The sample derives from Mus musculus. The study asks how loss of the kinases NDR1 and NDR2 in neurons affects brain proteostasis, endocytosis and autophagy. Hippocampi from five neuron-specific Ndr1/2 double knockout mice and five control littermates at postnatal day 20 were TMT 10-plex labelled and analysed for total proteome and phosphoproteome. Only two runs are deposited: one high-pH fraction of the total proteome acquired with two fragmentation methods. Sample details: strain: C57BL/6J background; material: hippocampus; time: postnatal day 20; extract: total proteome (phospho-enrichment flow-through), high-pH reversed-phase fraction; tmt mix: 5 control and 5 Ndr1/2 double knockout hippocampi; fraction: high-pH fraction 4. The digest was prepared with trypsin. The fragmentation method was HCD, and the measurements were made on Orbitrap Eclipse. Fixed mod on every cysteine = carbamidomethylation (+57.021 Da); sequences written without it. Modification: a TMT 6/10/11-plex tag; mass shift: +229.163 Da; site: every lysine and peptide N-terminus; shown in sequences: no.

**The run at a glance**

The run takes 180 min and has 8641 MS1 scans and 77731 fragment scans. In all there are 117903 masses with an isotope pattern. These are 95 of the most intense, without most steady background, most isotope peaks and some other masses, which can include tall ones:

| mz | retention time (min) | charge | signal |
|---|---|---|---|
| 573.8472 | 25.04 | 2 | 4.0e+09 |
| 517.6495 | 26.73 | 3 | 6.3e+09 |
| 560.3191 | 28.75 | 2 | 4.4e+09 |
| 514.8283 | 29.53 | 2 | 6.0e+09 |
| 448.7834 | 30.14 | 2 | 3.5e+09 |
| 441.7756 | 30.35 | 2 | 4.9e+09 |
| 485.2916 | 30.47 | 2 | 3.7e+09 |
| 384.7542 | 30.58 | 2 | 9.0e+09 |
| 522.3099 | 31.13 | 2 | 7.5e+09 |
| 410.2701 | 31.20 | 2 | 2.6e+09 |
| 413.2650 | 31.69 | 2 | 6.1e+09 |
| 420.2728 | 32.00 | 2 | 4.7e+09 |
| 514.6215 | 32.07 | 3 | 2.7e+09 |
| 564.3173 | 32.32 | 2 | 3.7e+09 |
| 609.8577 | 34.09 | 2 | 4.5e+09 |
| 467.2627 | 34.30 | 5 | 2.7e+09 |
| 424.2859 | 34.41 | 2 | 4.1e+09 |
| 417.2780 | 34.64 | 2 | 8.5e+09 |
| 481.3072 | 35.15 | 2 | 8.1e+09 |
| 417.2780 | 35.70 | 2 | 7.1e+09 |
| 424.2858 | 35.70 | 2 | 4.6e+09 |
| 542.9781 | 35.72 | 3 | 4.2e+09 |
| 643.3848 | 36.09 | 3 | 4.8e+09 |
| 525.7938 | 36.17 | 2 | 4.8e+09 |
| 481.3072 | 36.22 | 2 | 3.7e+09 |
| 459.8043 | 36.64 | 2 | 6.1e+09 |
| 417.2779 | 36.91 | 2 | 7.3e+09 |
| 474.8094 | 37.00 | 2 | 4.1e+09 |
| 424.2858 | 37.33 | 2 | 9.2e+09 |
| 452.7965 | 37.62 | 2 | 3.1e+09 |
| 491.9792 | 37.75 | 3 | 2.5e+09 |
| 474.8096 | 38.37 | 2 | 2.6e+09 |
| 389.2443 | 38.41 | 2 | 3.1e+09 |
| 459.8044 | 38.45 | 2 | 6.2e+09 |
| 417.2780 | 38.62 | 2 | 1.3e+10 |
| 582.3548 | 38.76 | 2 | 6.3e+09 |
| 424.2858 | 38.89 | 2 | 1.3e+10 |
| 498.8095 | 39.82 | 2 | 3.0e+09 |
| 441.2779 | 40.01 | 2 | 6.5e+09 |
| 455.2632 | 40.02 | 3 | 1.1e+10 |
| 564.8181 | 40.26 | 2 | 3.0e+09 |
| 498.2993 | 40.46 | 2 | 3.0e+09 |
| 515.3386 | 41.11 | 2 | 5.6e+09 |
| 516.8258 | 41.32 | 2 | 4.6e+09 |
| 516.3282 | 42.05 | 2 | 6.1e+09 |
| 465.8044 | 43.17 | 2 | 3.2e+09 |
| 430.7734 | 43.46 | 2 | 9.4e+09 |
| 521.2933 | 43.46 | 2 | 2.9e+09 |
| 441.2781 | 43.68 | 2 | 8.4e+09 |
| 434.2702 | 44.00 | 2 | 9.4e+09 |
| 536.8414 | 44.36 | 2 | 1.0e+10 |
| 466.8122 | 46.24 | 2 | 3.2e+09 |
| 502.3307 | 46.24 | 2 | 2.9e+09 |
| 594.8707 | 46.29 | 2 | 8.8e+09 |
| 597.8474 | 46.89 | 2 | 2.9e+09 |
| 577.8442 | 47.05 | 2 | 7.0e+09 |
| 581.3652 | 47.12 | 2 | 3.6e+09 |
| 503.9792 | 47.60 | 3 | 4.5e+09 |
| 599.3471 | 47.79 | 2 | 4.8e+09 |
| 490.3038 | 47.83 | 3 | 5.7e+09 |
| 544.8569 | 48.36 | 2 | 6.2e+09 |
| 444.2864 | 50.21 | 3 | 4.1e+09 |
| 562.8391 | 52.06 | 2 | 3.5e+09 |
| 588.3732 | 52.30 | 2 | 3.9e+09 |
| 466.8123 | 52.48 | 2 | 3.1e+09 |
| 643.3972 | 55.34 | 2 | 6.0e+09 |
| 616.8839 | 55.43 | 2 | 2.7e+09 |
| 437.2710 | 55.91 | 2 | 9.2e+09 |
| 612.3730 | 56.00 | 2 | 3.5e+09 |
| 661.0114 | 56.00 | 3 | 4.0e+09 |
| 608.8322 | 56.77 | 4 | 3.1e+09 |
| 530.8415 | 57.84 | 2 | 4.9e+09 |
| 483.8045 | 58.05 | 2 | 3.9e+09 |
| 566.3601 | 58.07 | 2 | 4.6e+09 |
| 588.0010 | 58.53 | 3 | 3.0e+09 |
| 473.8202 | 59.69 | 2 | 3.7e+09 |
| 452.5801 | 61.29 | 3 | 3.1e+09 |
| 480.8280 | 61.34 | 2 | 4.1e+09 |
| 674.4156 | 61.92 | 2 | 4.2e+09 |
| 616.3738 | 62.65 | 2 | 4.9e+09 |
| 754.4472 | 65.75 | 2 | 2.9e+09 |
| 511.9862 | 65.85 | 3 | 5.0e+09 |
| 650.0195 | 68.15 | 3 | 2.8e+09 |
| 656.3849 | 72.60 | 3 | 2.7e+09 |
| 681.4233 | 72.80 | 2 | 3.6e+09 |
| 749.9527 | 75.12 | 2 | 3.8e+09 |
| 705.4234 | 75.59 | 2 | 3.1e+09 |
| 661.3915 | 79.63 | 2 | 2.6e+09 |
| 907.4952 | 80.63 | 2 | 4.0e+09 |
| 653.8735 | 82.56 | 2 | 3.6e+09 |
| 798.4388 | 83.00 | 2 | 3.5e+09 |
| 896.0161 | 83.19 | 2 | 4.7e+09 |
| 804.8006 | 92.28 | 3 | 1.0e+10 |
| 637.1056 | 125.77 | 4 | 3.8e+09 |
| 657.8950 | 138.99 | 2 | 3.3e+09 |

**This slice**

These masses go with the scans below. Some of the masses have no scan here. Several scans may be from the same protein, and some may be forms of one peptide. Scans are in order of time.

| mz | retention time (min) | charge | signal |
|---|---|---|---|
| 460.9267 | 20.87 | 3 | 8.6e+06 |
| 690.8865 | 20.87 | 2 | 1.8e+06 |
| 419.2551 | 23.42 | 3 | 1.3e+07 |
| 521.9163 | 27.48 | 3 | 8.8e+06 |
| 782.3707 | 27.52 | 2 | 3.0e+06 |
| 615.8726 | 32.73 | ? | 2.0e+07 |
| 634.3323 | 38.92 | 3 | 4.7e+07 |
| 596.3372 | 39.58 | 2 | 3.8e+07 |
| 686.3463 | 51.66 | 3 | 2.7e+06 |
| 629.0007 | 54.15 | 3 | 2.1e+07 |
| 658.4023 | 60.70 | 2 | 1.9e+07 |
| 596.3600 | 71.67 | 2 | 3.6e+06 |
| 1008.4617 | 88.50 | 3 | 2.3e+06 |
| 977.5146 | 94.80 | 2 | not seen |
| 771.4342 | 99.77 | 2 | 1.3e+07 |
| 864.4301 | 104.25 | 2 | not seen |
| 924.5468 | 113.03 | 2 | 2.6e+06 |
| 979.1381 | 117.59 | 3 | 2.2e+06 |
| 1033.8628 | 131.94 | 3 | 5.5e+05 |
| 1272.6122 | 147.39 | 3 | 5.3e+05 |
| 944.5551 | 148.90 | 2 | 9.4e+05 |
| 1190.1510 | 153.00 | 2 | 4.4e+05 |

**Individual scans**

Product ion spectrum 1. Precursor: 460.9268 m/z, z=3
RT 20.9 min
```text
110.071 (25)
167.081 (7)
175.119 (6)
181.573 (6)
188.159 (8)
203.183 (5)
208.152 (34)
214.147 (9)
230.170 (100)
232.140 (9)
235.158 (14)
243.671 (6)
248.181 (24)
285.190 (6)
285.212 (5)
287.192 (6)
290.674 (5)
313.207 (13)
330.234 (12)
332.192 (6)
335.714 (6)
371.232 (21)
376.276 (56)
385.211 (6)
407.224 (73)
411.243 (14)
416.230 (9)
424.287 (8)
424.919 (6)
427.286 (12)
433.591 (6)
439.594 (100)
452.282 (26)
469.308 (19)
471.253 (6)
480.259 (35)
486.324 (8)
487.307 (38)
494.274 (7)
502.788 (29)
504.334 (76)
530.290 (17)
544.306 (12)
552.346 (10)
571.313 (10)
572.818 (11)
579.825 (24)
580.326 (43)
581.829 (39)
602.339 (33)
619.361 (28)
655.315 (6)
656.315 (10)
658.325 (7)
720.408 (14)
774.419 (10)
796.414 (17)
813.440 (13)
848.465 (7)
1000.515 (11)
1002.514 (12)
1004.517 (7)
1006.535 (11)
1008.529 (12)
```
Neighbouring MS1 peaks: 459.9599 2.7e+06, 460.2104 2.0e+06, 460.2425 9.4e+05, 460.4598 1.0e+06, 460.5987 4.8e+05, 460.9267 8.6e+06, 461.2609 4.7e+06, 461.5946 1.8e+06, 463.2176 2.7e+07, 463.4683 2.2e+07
Fragment assignments: 230.170 = cleaved tag, 376.276 = y_1, 439.594 = p-CH4SO³⁺, 469.308 = b_2-CH4SO, 486.324 = y_2-H2O, 487.307 = y_2-NH3, 494.274 = y_6-NH3²⁺, 502.788 = y_6²⁺, 504.334 = y_2, 602.339 = y_3-NH3, 619.361 = y_3, 720.408 = y_4, 813.440 = b_5-CH4SO, 848.465 = y_5
First choice: M(ox)RQTDQK (prob. 99%)
Source protein: Glycerophosphodiester phosphodiesterase 1 (Gde1, Q9JL56)

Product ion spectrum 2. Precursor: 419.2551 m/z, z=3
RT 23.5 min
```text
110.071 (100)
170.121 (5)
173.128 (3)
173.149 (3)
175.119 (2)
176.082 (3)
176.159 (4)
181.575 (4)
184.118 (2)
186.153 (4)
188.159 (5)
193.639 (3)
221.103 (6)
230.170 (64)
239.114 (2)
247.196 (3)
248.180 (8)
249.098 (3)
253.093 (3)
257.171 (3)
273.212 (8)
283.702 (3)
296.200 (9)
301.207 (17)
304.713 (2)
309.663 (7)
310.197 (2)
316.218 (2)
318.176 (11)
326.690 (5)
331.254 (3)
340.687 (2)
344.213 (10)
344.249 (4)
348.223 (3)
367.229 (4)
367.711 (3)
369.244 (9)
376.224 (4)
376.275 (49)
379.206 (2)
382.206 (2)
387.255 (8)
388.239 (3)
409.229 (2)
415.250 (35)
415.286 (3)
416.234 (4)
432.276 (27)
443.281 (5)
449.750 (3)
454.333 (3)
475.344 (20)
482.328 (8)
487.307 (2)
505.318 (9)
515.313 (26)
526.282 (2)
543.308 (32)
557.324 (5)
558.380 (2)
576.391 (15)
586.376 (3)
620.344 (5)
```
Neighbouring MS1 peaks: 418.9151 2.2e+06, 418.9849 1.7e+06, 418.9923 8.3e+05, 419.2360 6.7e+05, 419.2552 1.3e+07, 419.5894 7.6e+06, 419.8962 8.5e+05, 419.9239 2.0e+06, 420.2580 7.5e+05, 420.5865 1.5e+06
Fragment assignments: 110.071 = imm H, 221.103 = HT-H2O internal, 230.170 = cleaved tag, 239.114 = HT internal, 273.212 = a_1, 301.207 = b_1, 340.687 = b_4²⁺, 348.223 = y_4-H2O²⁺, 376.275 = y_1, 382.206 = b_5-H2O²⁺, 387.255 = a_2, 415.250 = b_2, 475.344 = y_2, 515.313 = a_3, 526.282 = b_3-NH3, 543.308 = b_3, 558.380 = y_3-H2O, 576.391 = y_3
First choice: ANQHTVK (prob. 99%)
Source protein: Y+L amino acid transporter 2 (Slc7a6, Q8BGK6)

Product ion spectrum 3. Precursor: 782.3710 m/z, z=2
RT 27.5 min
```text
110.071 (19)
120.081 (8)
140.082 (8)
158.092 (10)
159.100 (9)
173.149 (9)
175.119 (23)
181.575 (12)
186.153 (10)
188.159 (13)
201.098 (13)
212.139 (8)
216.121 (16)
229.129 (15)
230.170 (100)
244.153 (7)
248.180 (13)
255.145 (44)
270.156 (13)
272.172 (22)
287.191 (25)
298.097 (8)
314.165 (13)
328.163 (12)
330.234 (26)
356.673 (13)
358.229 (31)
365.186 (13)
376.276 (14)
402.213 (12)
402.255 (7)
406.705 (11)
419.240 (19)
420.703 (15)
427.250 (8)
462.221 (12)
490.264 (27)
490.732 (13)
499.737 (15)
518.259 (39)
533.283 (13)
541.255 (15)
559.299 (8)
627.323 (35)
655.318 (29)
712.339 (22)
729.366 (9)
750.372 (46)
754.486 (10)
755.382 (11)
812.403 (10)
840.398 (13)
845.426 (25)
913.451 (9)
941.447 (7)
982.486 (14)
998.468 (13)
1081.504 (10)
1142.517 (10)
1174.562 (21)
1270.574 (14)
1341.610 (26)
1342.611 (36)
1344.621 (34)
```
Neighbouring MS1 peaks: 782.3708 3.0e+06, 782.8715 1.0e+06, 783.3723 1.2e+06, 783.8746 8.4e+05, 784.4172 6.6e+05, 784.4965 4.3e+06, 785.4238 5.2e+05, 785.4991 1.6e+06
Fragment assignments: 110.071 = imm H, 120.081 = imm F, 158.092 = y_1-NH3, 175.119 = y_1, 230.170 = cleaved tag, 255.145 = y_2-NH3, 272.172 = y_2, 287.191 = b_1, 330.234 = a_2, 358.229 = b_2, 402.213 = y_3-NH3, 419.240 = y_3, 420.703 = b_6²⁺, 462.221 = b_7-H2O²⁺, 490.264 = a_3, 490.732 = b_8-H2O²⁺, 499.737 = b_8²⁺, 518.259 = b_3, 559.299 = y_5-CH4SO, 627.323 = a_4, 655.318 = b_4, 712.339 = b_5, 750.372 = p-CH4SO²⁺, 812.403 = a_6, 840.398 = b_6, 845.426 = y_8-CH4SO, 913.451 = a_7, 941.447 = b_7, 982.486 = y_9-CH4SO, 998.468 = b_8, 1081.504 = b_9-CH4SO, 1142.517 = y_10-CH4SO
First choice: GACHGQTGM(ox)FPR (prob. 99%)
Source protein: Growth factor receptor-bound protein 2 (Grb2, Q60631)

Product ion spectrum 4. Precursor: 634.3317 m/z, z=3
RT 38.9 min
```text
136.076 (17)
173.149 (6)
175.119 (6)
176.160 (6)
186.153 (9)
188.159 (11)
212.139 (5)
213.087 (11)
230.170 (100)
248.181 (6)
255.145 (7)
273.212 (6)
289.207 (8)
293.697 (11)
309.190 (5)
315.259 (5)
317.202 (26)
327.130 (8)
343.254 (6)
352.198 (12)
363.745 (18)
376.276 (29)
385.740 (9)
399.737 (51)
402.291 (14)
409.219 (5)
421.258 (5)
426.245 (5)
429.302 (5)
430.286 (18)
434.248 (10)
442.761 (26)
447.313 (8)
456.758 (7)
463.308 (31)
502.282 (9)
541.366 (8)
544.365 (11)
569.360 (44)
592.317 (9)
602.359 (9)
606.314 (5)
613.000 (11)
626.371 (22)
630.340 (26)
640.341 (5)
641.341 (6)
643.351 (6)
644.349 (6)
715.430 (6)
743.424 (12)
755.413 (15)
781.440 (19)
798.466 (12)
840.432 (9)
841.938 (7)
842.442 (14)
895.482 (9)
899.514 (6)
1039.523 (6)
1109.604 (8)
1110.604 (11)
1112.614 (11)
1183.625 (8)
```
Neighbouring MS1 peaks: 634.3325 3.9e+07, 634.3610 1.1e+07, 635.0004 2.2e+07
Fragment assignments: 136.076 = imm Y, 213.087 = PD internal, 230.170 = cleaved tag, 289.207 = a_1, 293.697 = b_3²⁺, 317.202 = b_1, 327.130 = PDN internal, 376.276 = y_1, 399.737 = b_5²⁺, 402.291 = a_2, 430.286 = b_2, 456.758 = b_6²⁺, 463.308 = y_2, 569.360 = b_3-NH3, 613.000 = p-CH4SO³⁺, 626.371 = y_3, 755.413 = y_4, 781.440 = b_5-NH3, 798.466 = b_5, 842.442 = y_5, 895.482 = b_6-NH3, 1039.523 = y_7-CH4SO
First choice: SIRPDNM(ox)SEYSK (prob. 99%)
Source protein: Histone deacetylase 1 (Hdac1, O09106) (or a close relative)
Further peaks fit a co-eluting peptide: SGQQIVGPPR/2 at m/z 634.37, with 175.119 = y_1, 426.245 = y_4, 502.282 = b_3, 630.340 = b_4, 743.424 = b_5, 899.514 = b_7

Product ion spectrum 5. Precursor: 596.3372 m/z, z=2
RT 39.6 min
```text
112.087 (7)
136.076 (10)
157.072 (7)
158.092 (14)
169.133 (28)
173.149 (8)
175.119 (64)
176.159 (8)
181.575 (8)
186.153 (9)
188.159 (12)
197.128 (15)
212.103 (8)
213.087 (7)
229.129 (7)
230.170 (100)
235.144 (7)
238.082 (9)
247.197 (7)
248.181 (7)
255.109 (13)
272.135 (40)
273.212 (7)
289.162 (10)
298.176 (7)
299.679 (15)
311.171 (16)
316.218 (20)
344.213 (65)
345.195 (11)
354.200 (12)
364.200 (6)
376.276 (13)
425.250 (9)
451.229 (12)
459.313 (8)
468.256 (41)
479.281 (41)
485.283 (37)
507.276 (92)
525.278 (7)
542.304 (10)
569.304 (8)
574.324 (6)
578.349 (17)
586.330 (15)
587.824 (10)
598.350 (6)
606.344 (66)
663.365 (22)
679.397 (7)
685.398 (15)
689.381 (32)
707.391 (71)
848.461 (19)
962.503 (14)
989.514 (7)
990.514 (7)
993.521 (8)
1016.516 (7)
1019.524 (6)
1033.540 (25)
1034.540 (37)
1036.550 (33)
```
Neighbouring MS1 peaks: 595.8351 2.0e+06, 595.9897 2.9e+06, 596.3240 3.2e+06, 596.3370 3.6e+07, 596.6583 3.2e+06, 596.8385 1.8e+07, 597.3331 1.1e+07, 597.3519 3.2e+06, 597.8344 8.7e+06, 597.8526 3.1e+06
Fragment assignments: 112.087 = imm R-NH3, 136.076 = imm Y, 158.092 = y_1-NH3, 169.133 = PV-CO internal, 175.119 = y_1, 197.128 = PV internal, 230.170 = cleaved tag, 272.135 = y_2-NH3, 289.162 = y_2, 298.176 = VTP internal, 311.171 = PVN internal, 316.218 = a_1, 344.213 = b_1, 468.256 = y_4-NH3, 479.281 = a_2, 485.283 = y_4, 507.276 = b_2, 569.304 = y_5-NH3, 578.349 = a_3, 586.330 = y_5, 587.824 = p-NH3²⁺, 606.344 = b_3, 679.397 = a_4, 685.398 = y_6, 689.381 = b_4-H2O, 707.391 = b_4, 848.461 = y_7
First choice: NYVTPVNR (prob. 99%)
Source protein: Growth factor receptor-bound protein 2 (Grb2, Q60631)

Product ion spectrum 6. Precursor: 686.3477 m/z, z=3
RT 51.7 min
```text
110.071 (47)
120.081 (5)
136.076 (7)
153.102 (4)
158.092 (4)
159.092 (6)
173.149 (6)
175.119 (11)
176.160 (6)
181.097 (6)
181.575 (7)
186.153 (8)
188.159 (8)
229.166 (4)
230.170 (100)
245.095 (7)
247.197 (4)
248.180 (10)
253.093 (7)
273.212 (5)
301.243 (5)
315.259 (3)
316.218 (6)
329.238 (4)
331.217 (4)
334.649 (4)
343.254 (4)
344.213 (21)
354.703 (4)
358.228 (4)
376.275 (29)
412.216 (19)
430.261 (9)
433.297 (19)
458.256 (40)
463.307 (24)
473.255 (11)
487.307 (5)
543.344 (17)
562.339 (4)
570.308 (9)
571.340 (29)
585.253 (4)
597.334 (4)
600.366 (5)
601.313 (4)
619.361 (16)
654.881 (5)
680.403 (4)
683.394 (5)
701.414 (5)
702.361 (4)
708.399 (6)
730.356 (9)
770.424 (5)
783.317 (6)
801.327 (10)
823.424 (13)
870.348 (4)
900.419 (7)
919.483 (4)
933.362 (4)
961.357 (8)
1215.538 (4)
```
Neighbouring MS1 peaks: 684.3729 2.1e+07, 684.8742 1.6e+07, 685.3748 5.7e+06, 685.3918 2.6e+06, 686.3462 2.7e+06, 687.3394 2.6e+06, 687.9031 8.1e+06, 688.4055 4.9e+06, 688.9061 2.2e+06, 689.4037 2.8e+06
Fragment assignments: 110.071 = imm H, 159.092 = imm W, 230.170 = cleaved tag, 245.095 = PM(ox) internal, 253.093 = HD internal, 316.218 = a_1, 344.213 = b_1, 354.703 = b_4²⁺, 376.275 = y_1, 412.216 = b_5²⁺, 430.261 = a_2, 433.297 = y_2, 458.256 = b_2, 543.344 = a_3, 562.339 = y_3, 571.340 = b_3, 619.361 = y_4, 680.403 = a_4, 708.399 = b_4, 823.424 = b_5, 919.483 = y_7
First choice: NNLHDPM(ox)AGGWGEGK (prob. 99%)
Source protein: Amyloid beta precursor protein binding family B member 1 (Apbb1, Q9QXJ1)

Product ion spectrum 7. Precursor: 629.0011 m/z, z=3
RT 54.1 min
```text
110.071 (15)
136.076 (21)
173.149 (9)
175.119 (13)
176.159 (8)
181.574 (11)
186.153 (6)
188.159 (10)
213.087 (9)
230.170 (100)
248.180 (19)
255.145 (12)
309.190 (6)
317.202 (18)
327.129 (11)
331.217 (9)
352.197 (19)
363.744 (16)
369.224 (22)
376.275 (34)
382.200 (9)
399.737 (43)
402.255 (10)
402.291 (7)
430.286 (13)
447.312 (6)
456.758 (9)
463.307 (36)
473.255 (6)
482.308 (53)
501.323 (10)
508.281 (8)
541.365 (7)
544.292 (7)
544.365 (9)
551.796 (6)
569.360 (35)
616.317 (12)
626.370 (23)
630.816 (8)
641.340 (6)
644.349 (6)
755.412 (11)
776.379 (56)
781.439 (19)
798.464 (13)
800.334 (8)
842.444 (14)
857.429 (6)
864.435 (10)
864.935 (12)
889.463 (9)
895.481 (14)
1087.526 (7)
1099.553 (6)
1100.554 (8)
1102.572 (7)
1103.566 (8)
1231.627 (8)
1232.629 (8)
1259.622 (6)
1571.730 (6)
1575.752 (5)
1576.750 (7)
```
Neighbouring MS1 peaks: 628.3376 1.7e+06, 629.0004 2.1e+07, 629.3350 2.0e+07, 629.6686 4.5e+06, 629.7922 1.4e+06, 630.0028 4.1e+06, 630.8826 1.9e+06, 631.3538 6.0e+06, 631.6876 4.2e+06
Against scan 4, this peptide measures about 15.99 Da lighter. The peaks in common include that scan's b_5, b_5²⁺, b_6²⁺, y_1, y_2, y_3, y_4 and y_5.
Fragment assignments: 136.076 = imm Y, 213.087 = PD internal, 230.170 = cleaved tag, 317.202 = b_1, 327.129 = PDN internal, 376.275 = y_1, 399.737 = b_5²⁺, 402.291 = a_2, 430.286 = b_2, 456.758 = b_6²⁺, 463.307 = y_2, 569.360 = b_3-NH3, 626.370 = y_3, 755.412 = y_4, 776.379 = y_11-NH3²⁺, 781.439 = b_5-NH3, 798.464 = b_5, 842.444 = y_5, 895.481 = b_6-NH3, 1087.526 = y_7, 1231.627 = a_9, 1232.629 = a_9 isotope, 1259.622 = b_9
First choice: SIRPDNMSEYSK (prob. 99%)
Source protein: Histone deacetylase 1 (Hdac1, O09106) (or a close relative)
Further peaks fit a co-eluting peptide: TAVCDIPPR/2 at m/z 629.34, with 175.119 = y_1, 369.224 = y_3, 402.255 = b_2, 482.308 = y_4, 501.323 = b_3, 889.463 = b_6

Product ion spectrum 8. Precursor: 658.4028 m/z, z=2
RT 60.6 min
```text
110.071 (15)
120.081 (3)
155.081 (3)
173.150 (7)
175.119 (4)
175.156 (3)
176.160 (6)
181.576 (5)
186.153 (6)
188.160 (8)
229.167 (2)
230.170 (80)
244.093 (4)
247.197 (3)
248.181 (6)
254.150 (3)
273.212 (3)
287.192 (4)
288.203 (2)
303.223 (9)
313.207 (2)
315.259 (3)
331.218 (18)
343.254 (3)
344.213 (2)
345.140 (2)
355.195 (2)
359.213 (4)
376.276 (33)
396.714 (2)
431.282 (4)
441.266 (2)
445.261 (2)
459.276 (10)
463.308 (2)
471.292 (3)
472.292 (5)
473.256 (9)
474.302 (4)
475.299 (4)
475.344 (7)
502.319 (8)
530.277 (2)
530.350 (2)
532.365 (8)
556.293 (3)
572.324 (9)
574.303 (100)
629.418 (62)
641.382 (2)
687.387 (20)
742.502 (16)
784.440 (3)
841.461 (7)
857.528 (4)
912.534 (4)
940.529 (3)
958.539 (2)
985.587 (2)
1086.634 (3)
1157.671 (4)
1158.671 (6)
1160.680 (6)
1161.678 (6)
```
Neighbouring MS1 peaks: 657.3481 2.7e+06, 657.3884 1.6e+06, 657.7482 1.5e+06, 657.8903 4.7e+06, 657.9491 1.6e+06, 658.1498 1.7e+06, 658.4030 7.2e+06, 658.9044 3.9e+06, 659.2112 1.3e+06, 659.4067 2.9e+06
Fragment assignments: 155.081 = PG internal, 230.170 = cleaved tag, 244.093 = QD internal, 254.150 = PGV internal, 303.223 = a_1, 331.218 = b_1, 376.276 = y_1, 431.282 = a_2, 441.266 = b_2-H2O, 459.276 = b_2, 475.344 = y_2, 532.365 = y_3, 556.293 = b_3-H2O, 574.303 = b_3, 629.418 = y_4, 687.387 = b_4, 742.502 = y_5, 784.440 = b_5, 841.461 = b_6, 857.528 = y_6, 912.534 = a_7, 940.529 = b_7, 985.587 = y_7
First choice: TQDLPGVK (prob. 99%)
Source protein: Small ribosomal subunit protein uS12m (Mrps12, O35680)

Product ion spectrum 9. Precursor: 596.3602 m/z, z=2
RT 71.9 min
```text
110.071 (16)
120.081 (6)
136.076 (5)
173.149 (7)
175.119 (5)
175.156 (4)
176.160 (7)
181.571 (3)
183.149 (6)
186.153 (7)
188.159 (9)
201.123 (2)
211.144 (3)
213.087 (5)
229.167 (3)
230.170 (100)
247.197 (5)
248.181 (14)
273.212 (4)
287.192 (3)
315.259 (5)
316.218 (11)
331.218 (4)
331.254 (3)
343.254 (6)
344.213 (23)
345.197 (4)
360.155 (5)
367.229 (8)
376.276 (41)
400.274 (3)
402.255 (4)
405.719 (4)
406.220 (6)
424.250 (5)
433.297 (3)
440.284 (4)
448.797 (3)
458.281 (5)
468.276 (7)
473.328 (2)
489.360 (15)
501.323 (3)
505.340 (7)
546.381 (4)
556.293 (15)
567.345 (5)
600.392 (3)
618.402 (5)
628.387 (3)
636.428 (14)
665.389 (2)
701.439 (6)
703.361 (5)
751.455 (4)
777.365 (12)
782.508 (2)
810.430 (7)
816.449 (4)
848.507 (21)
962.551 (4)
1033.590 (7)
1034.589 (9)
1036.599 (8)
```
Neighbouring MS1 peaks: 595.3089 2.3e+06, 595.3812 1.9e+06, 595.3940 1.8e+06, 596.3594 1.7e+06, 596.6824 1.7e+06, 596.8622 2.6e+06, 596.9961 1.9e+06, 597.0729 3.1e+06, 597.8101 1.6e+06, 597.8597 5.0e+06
Fragment assignments: 120.081 = imm F, 230.170 = cleaved tag, 287.192 = b_1, 316.218 = a_2, 344.213 = b_2, 360.155 = PDF internal, 367.229 = y_4-H2O²⁺, 376.276 = y_1, 489.360 = y_2, 556.293 = b_4, 636.428 = y_3, 703.361 = b_5, 751.455 = y_4, 816.449 = b_6, 848.507 = y_5
First choice: GGPDFLK (prob. 30%); or GGPFDLK (prob. 15%)

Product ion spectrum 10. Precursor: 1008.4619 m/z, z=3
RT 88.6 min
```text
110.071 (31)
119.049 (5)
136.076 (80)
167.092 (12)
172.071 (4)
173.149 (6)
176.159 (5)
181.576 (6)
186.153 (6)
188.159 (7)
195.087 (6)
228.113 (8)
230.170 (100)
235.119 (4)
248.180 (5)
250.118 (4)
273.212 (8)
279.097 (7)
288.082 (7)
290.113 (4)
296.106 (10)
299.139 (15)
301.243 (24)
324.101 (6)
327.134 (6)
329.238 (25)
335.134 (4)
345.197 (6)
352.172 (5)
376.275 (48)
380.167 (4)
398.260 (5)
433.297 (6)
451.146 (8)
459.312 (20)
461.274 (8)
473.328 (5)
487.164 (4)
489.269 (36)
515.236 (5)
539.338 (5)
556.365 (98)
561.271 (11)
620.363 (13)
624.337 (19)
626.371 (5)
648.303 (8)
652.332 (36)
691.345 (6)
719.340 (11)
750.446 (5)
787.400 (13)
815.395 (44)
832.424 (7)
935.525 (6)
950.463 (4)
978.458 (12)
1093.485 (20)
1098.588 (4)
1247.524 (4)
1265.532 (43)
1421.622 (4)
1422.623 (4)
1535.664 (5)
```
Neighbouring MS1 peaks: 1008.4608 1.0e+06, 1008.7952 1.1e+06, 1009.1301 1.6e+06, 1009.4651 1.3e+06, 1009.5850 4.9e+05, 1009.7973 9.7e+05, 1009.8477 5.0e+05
Fragment assignments: 110.071 = imm H, 136.076 = imm Y, 167.092 = GH-CO internal, 172.071 = GN internal, 195.087 = GH internal, 230.170 = cleaved tag, 235.119 = HP internal, 279.097 = YD internal, 288.082 = DGD internal, 296.106 = CY-CO internal, 299.139 = YY-CO internal, 301.243 = a_1, 324.101 = CY internal, 327.134 = YY internal, 329.238 = b_1, 335.134 = GNY internal, 376.275 = y_1, 380.167 = GQGH internal, 451.146 = YDGD internal, 459.312 = y_2-CH4SO, 461.274 = a_2, 487.164 = CYY internal, 489.269 = b_2, 556.365 = y_3-CH4SO, 620.363 = y_3, 624.337 = a_3, 652.332 = b_3, 750.446 = y_5-CH4SO, 787.400 = a_4, 815.395 = b_4, 935.525 = y_7-CH4SO, 950.463 = a_5, 978.458 = b_5, 1093.485 = b_6, 1098.588 = y_8-CH4SO, 1247.524 = b_8-H2O, 1265.532 = b_8, 1421.622 = b_10, 1422.623 = b_10 isotope, 1535.664 = b_11
First choice: VCYYYDGDVGNYYYGQGHPM(ox)K (prob. 95%)
Source protein: Histone deacetylase 1 (Hdac1, O09106)

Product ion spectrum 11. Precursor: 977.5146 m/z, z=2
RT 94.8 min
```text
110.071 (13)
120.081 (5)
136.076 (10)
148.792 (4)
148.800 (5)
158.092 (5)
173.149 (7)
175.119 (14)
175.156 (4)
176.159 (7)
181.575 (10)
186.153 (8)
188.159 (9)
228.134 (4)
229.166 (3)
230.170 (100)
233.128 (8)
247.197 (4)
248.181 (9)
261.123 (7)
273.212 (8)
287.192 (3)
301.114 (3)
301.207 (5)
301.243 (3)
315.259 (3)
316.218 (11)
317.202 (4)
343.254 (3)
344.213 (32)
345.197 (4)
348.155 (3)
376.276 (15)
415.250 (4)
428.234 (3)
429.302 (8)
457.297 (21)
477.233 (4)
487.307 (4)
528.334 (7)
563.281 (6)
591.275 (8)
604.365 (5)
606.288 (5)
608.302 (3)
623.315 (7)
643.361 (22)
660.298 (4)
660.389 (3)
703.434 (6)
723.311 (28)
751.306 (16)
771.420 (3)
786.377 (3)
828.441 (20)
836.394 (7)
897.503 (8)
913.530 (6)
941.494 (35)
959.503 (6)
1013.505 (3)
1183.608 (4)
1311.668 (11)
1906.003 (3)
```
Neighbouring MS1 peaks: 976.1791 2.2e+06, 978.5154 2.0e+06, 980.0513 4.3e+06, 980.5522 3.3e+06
Fragment assignments: 136.076 = imm Y, 158.092 = y_1-NH3, 175.119 = y_1, 230.170 = cleaved tag, 301.114 = DQG internal, 316.218 = a_1, 344.213 = b_1, 348.155 = PYS internal, 429.302 = a_2, 457.297 = b_2, 528.334 = b_3, 606.288 = y_5-NH3, 623.315 = y_5, 643.361 = b_4, 771.420 = b_5, 786.377 = y_6, 828.441 = b_6, 1013.505 = y_8, 1183.608 = y_10, 1311.668 = y_11
First choice: NLADQGIINYPYSTR (prob. 99%)
Source protein: von Willebrand factor A domain-containing protein 8 (Vwa8, Q8CC88)

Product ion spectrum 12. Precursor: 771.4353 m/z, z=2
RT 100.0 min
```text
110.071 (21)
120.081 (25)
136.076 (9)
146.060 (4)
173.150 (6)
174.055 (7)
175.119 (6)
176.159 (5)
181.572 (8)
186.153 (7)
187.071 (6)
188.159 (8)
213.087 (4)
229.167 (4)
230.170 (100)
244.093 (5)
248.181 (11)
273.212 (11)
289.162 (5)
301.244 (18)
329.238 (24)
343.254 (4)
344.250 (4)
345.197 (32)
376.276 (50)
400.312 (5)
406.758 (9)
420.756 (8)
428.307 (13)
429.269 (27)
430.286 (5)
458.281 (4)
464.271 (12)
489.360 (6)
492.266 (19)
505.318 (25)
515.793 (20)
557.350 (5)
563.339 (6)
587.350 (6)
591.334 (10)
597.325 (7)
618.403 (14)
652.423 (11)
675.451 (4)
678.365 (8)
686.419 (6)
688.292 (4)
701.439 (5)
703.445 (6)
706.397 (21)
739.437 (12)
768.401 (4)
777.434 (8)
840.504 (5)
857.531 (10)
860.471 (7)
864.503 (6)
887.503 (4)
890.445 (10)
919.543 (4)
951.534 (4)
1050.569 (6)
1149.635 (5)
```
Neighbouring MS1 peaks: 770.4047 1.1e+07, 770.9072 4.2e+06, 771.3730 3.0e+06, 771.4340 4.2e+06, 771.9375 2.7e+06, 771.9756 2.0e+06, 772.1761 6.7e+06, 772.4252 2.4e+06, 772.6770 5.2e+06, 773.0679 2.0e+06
Fragment assignments: 120.081 = imm F, 136.076 = imm Y, 230.170 = cleaved tag, 345.197 = b_1, 376.276 = y_1, 464.271 = a_2, 489.360 = y_2, 492.266 = b_2, 563.339 = a_3, 591.334 = b_3, 652.423 = y_3, 678.365 = b_4, 864.503 = y_5, 890.445 = b_6, 951.534 = y_6
First choice: DFVSPDYLK (prob. 90%)
Source protein: Glycerophosphodiester phosphodiesterase 1 (Gde1, Q9JL56)

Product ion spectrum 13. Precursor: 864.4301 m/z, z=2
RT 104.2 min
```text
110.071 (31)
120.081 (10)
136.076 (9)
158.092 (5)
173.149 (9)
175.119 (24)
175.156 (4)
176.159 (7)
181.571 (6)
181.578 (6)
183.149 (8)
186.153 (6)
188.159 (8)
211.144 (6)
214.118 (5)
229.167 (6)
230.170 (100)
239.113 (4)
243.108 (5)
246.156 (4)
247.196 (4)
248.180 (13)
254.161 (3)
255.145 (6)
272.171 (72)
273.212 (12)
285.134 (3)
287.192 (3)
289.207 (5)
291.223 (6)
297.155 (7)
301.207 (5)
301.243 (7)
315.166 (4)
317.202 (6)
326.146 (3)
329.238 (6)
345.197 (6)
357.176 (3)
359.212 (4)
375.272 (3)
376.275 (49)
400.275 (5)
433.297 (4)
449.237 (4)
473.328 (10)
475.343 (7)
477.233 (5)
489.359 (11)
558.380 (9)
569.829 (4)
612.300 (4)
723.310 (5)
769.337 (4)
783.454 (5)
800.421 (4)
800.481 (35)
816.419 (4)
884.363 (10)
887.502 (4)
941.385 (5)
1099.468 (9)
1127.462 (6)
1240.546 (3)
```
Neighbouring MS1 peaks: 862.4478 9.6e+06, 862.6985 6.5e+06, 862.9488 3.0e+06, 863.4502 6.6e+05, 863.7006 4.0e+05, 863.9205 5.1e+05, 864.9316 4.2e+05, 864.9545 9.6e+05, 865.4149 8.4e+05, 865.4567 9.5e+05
Fragment assignments: no assignments
First choice: none found
Part of the spectrum fits: SCYEDGWLIK/2 at m/z 864.95, with 376.275 = y_1, 477.233 = b_2, 489.359 = y_2, 769.337 = b_4, 884.363 = b_5, 941.385 = b_6, 1127.462 = b_7, 1240.546 = b_8

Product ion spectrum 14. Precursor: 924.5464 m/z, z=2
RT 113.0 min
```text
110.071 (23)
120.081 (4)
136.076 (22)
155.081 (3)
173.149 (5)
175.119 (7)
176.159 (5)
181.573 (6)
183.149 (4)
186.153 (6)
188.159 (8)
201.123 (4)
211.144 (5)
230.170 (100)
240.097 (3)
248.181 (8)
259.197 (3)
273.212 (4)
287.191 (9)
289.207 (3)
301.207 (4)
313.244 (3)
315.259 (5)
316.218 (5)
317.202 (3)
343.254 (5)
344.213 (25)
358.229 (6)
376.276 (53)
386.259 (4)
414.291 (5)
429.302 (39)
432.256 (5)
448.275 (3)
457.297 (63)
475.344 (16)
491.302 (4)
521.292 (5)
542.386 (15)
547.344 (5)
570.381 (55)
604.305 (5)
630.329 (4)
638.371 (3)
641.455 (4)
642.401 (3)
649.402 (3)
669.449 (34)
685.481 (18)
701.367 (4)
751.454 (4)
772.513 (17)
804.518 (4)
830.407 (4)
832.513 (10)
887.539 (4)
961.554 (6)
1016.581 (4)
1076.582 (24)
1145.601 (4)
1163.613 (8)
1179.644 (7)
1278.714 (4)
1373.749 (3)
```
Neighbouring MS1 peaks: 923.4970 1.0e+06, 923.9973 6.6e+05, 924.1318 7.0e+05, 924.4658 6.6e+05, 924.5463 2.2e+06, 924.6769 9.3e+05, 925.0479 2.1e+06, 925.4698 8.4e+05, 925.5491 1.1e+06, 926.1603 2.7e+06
Fragment assignments: 136.076 = imm Y, 183.149 = PL-CO internal, 211.144 = PL internal, 230.170 = cleaved tag, 259.197 = a_1, 287.191 = b_1, 316.218 = a_2, 344.213 = b_2, 376.276 = y_1, 429.302 = a_3, 457.297 = b_3, 475.344 = y_2, 542.386 = a_4, 570.381 = b_4, 641.455 = a_5, 669.449 = b_5, 685.481 = y_4, 772.513 = y_5, 804.518 = a_6, 832.513 = b_6, 887.539 = y_6, 961.554 = b_7, 1016.581 = y_7, 1076.582 = b_8, 1145.601 = b_9-H2O, 1163.613 = b_9, 1179.644 = y_8, 1278.714 = y_9, 1373.749 = b_11
First choice: GGLIVYEDSPLVK (prob. 99%)
Source protein: von Willebrand factor A domain-containing protein 8 (Vwa8, Q8CC88)

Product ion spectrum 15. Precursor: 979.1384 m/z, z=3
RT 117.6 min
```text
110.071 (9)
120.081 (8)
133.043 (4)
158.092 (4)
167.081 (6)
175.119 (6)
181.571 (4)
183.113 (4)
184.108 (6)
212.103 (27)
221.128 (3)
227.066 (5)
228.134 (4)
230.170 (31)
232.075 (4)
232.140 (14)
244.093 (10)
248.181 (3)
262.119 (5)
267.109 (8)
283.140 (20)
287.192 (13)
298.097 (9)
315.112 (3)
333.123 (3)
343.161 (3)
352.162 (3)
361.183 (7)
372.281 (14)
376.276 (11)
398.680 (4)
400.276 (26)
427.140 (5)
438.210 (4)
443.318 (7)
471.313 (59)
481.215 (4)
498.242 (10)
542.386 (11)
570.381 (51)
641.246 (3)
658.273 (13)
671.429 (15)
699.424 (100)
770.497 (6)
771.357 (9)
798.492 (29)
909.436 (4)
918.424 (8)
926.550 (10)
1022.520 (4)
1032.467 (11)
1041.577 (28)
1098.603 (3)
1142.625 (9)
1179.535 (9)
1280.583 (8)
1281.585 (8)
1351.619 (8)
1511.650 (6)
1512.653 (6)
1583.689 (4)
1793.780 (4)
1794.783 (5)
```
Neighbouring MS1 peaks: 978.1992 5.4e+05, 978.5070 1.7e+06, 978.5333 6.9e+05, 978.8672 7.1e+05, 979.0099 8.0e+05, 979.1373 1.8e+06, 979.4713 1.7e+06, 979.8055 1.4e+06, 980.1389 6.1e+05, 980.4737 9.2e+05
Fragment assignments: 110.071 = imm H, 120.081 = imm F, 133.043 = imm C(cam), 158.092 = y_1-NH3, 175.119 = y_1, 184.108 = PN-CO internal, 212.103 = PN internal, 228.134 = VQ internal, 230.170 = cleaved tag, 232.075 = AC internal, 232.140 = y_2, 244.093 = QD internal, 262.119 = FN internal, 267.109 = HE internal, 283.140 = PNA internal, 287.192 = b_1, 298.097 = CH internal, 315.112 = CAT-H2O internal, 333.123 = CAT internal, 343.161 = VQD internal, 361.183 = y_3, 372.281 = a_2, 400.276 = b_2, 427.140 = CHE internal, 443.318 = a_3, 471.313 = b_3, 481.215 = y_4-NH3, 498.242 = y_4, 542.386 = a_4, 570.381 = b_4, 641.246 = y_5-NH3, 658.273 = y_5, 671.429 = a_5, 699.424 = b_5, 770.497 = a_6, 771.357 = y_6, 798.492 = b_6, 918.424 = y_7, 926.550 = b_7, 1032.467 = y_8, 1041.577 = b_8, 1142.625 = b_9, 1179.535 = y_9, 1280.583 = y_10, 1281.585 = y_10 isotope, 1351.619 = y_11, 1511.650 = y_12, 1512.653 = y_12 isotope, 1793.780 = y_15, 1794.783 = y_15 isotope
First choice: GIAVEVQDTPNACATFNFLCHEGR (prob. 99%)
Source protein: NADH dehydrogenase [ubiquinone] 1 alpha subcomplex assembly factor 3 (Ndufaf3, Q9JKL4)

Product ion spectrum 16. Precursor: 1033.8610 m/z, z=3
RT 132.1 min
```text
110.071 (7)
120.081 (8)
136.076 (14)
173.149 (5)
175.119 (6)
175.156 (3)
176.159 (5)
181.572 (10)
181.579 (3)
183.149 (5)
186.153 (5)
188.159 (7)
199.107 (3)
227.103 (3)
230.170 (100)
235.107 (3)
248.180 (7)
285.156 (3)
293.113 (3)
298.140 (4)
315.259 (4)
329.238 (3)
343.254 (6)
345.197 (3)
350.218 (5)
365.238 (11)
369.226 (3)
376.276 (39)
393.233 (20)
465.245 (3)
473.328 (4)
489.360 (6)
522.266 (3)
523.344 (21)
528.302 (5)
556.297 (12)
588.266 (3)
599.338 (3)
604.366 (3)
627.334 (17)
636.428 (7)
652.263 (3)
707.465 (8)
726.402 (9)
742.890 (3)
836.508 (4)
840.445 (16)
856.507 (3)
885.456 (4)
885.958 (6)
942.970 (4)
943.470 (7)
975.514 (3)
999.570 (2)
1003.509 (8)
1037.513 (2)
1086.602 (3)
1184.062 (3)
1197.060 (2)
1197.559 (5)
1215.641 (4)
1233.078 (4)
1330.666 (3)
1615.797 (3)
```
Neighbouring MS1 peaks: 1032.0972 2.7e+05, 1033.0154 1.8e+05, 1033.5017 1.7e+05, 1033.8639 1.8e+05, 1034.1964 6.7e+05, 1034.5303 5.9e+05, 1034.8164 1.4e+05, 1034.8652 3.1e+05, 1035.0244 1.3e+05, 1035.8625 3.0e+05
Fragment assignments: 120.081 = imm F, 136.076 = imm Y, 230.170 = cleaved tag, 235.107 = YA internal, 285.156 = AVN internal, 293.113 = YE internal, 365.238 = a_1, 376.276 = y_1, 393.233 = b_1, 523.344 = y_2, 528.302 = a_2, 556.297 = b_2, 599.338 = a_3, 627.334 = b_3, 636.428 = y_3, 707.465 = y_4, 726.402 = b_4, 742.890 = b_10²⁺, 836.508 = y_5, 840.445 = b_5, 885.456 = b_13²⁺, 885.958 = b_13²⁺ isotope, 942.970 = b_14²⁺, 943.470 = b_14²⁺ isotope, 975.514 = a_6, 999.570 = y_6, 1003.509 = b_6, 1086.602 = y_7, 1197.060 = b_18²⁺, 1197.559 = b_18²⁺ isotope, 1215.641 = y_8, 1330.666 = y_9, 1615.797 = y_12
First choice: YYAVNYPLRDGIDDESYEAIFK (prob. 99%)
Source protein: Histone deacetylase 1 (Hdac1, O09106)

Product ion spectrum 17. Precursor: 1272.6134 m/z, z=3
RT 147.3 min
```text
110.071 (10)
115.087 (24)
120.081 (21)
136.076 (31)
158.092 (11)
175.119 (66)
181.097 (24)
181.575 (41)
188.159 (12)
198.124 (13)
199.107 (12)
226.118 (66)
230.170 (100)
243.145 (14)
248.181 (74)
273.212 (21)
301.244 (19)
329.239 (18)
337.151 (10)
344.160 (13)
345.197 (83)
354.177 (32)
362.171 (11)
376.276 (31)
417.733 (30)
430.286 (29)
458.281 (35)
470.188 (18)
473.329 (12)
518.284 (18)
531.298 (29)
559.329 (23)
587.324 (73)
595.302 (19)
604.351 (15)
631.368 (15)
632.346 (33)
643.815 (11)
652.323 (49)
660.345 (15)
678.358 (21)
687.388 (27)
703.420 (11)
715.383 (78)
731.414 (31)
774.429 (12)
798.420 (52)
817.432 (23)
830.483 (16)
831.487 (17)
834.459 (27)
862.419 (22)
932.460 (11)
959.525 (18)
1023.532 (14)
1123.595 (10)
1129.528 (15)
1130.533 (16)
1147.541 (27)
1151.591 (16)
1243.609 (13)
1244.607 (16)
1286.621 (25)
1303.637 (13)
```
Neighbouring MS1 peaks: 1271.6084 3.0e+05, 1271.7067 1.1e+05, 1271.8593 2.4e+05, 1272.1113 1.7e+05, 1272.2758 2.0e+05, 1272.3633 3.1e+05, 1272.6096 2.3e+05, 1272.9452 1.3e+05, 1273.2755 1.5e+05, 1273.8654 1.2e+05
Fragment assignments: 120.081 = imm F, 136.076 = imm Y, 158.092 = y_1-NH3, 175.119 = y_1, 181.097 = PT-H2O internal, 198.124 = PQ-CO internal, 199.107 = PT internal, 226.118 = PQ internal, 230.170 = cleaved tag, 344.160 = PTY-H2O internal, 345.197 = b_1, 354.177 = PQQ internal, 362.171 = PTY internal, 417.733 = y_7²⁺, 430.286 = a_2, 458.281 = b_2, 470.188 = DPQE internal, 518.284 = y_4-NH3, 559.329 = a_3, 587.324 = b_3, 631.368 = y_5-NH3, 643.815 = y_11-NH3²⁺, 652.323 = y_11²⁺, 687.388 = a_4, 715.383 = b_4, 798.420 = b_5-CH4SO, 817.432 = y_7-NH3, 834.459 = y_7, 862.419 = b_5, 932.460 = y_8-NH3, 1023.532 = b_7-CH4SO, 1151.591 = b_8-CH4SO, 1286.621 = y_11-NH3, 1303.637 = y_11
First choice: DIEQM(ox)PQQPTYVQALFDFDPQEDGELGFRR with an M+1 precursor (prob. 90%)
Source protein: Growth factor receptor-bound protein 2 (Grb2, Q60631)

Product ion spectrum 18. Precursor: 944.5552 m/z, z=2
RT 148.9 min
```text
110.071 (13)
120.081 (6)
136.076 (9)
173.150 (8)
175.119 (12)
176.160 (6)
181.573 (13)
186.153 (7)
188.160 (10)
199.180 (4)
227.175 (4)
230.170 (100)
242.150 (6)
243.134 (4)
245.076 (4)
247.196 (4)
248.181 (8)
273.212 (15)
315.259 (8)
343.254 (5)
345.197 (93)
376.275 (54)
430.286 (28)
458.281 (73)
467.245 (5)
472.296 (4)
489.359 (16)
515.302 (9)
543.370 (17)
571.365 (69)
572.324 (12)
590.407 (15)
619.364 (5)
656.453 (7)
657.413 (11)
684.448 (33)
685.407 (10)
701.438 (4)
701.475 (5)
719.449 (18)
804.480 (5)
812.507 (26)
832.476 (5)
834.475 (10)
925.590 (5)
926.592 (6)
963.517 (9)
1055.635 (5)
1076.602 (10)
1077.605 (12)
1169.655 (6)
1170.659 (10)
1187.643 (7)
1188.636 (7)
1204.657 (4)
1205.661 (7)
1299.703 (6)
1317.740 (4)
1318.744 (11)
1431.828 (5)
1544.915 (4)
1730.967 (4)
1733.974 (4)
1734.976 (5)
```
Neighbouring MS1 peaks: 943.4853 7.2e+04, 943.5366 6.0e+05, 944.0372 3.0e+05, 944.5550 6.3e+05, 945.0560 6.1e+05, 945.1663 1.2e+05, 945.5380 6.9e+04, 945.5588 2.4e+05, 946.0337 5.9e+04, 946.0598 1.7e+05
Fragment assignments: 199.180 = LL-CO internal, 227.175 = LL internal, 230.170 = cleaved tag, 242.150 = LQ internal, 243.134 = LE internal, 245.076 = ED internal, 345.197 = b_1, 376.275 = y_1, 430.286 = a_2, 458.281 = b_2, 489.359 = y_2, 543.370 = a_3, 571.365 = b_3, 590.407 = y_3, 656.453 = a_4, 684.448 = b_4, 701.438 = y_4-H2O, 719.449 = y_4, 812.507 = b_5, 834.475 = y_5, 925.590 = b_6, 926.592 = b_6 isotope, 963.517 = y_6, 1076.602 = y_7, 1077.605 = y_7 isotope, 1169.655 = b_8, 1187.643 = y_8-NH3, 1188.636 = y_8-NH3 isotope, 1204.657 = y_8, 1317.740 = y_9
First choice: DLLLQLEDETLK (prob. 99%)
Source protein: Amyloid beta precursor protein binding family B member 1 (Apbb1, Q9QXJ1)

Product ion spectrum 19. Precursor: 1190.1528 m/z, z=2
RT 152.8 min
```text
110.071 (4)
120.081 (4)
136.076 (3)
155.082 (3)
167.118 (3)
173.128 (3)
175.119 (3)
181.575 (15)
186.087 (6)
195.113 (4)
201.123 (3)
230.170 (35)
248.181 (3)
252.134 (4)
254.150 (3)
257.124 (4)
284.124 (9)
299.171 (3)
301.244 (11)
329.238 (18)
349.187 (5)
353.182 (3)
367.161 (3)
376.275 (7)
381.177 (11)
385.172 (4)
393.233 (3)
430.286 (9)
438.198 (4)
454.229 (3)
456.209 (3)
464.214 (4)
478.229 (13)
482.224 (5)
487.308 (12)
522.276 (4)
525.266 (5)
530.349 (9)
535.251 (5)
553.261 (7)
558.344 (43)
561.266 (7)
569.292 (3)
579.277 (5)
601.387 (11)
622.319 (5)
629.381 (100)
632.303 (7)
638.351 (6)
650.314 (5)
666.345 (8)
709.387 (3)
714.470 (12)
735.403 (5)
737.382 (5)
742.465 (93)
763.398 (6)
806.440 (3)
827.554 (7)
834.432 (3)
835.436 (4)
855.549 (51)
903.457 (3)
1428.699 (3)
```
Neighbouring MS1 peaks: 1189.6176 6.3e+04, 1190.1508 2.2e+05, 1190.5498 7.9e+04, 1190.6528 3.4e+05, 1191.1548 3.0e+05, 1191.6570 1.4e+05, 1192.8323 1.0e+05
Fragment assignments: 155.082 = PG internal, 167.118 = PP-CO internal, 173.128 = SL-CO internal, 186.087 = GQ internal, 195.113 = PP internal, 201.123 = SL internal, 230.170 = cleaved tag, 252.134 = PPG internal, 257.124 = GQA internal, 284.124 = PGE internal, 299.171 = LGQ internal, 301.244 = a_1, 329.238 = b_1, 349.187 = PPPG internal, 381.177 = PPGE internal, 385.172 = PGET internal, 430.286 = b_2, 456.209 = PGETA internal, 478.229 = PPPGE internal, 482.224 = PPGET internal, 487.308 = b_3, 530.349 = a_4, 553.261 = PPGETA internal, 558.344 = b_4, 569.292 = PGETAL internal, 579.277 = PPPGET internal, 601.387 = a_5, 629.381 = b_5, 714.470 = a_6, 742.465 = b_6, 827.554 = a_7, 855.549 = b_7
First choice: VTGAALIPPPGETALASLGQASE (prob. 90%)
Source protein: NADH dehydrogenase [ubiquinone] 1 alpha subcomplex assembly factor 3 (Ndufaf3, Q9JKL4)

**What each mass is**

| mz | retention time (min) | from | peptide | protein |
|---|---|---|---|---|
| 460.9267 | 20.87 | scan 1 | M(ox)RQTDQK | Gde1 |
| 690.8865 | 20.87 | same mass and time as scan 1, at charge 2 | M(ox)RQTDQK | Gde1 |
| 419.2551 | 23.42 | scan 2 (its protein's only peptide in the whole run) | ANQHTVK | Slc7a6 (rests on one peptide) |
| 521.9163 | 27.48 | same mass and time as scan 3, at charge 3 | GACHGQTGM(ox)FPR | Grb2 |
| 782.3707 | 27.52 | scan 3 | GACHGQTGM(ox)FPR | Grb2 |
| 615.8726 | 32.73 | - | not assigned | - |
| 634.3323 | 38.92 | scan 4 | SIRPDNM(ox)SEYSK | Hdac1 (or a close relative) |
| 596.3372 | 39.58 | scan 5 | NYVTPVNR | Grb2 |
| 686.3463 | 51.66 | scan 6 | NNLHDPM(ox)AGGWGEGK | Apbb1 |
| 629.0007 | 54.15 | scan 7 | SIRPDNMSEYSK | Hdac1 (or a close relative) |
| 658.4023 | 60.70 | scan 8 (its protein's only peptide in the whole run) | TQDLPGVK | Mrps12 (rests on one peptide) |
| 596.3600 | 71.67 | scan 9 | GGPDFLK (only a guess) | - |
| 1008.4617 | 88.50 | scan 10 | VCYYYDGDVGNYYYGQGHPM(ox)K | Hdac1 |
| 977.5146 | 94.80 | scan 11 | NLADQGIINYPYSTR | Vwa8 |
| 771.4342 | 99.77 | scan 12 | DFVSPDYLK | Gde1 |
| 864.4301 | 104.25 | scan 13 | not assigned | - |
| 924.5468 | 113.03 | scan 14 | GGLIVYEDSPLVK | Vwa8 |
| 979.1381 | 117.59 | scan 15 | GIAVEVQDTPNACATFNFLCHEGR | Ndufaf3 |
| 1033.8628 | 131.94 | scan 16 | YYAVNYPLRDGIDDESYEAIFK | Hdac1 |
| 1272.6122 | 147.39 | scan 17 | DIEQM(ox)PQQPTYVQALFDFDPQEDGELGFRR with an M+1 precursor | Grb2 |
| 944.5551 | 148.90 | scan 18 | DLLLQLEDETLK | Apbb1 |
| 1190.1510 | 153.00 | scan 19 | VTGAALIPPPGETALASLGQASE | Ndufaf3 |

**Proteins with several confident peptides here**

- Scans 1 and 12: 2 peptides of Glycerophosphodiester phosphodiesterase 1 (Gde1, Q9JL56). These scans cover residues 213-219 and 279-287 of its 331 residues.
- Scans 3, 5 and 17: 3 peptides of Growth factor receptor-bound protein 2 (Grb2, Q60631). These scans cover residues 150-179 and 196-215 of its 217 residues.
- Scans 4, 7, 10 and 16: 3 peptides of Histone deacetylase 1 (Hdac1, O09106). These scans cover residues 11-31, 78-89 and 221-242 of its 482 residues. 1 of the peptides could also come from a close relative.
- Scans 6 and 18: 2 peptides of Amyloid beta precursor protein binding family B member 1 (Apbb1, Q9QXJ1). These scans cover residues 406-432 of its 710 residues.
- Scans 11 and 14: 2 peptides of von Willebrand factor A domain-containing protein 8 (Vwa8, Q8CC88). These scans cover residues 823-835 and 963-977 of its 1905 residues.
- Scans 15 and 19: 2 peptides of NADH dehydrogenase [ubiquinone] 1 alpha subcomplex assembly factor 3 (Ndufaf3, Q9JKL4). These scans cover residues 139-185 of its 185 residues.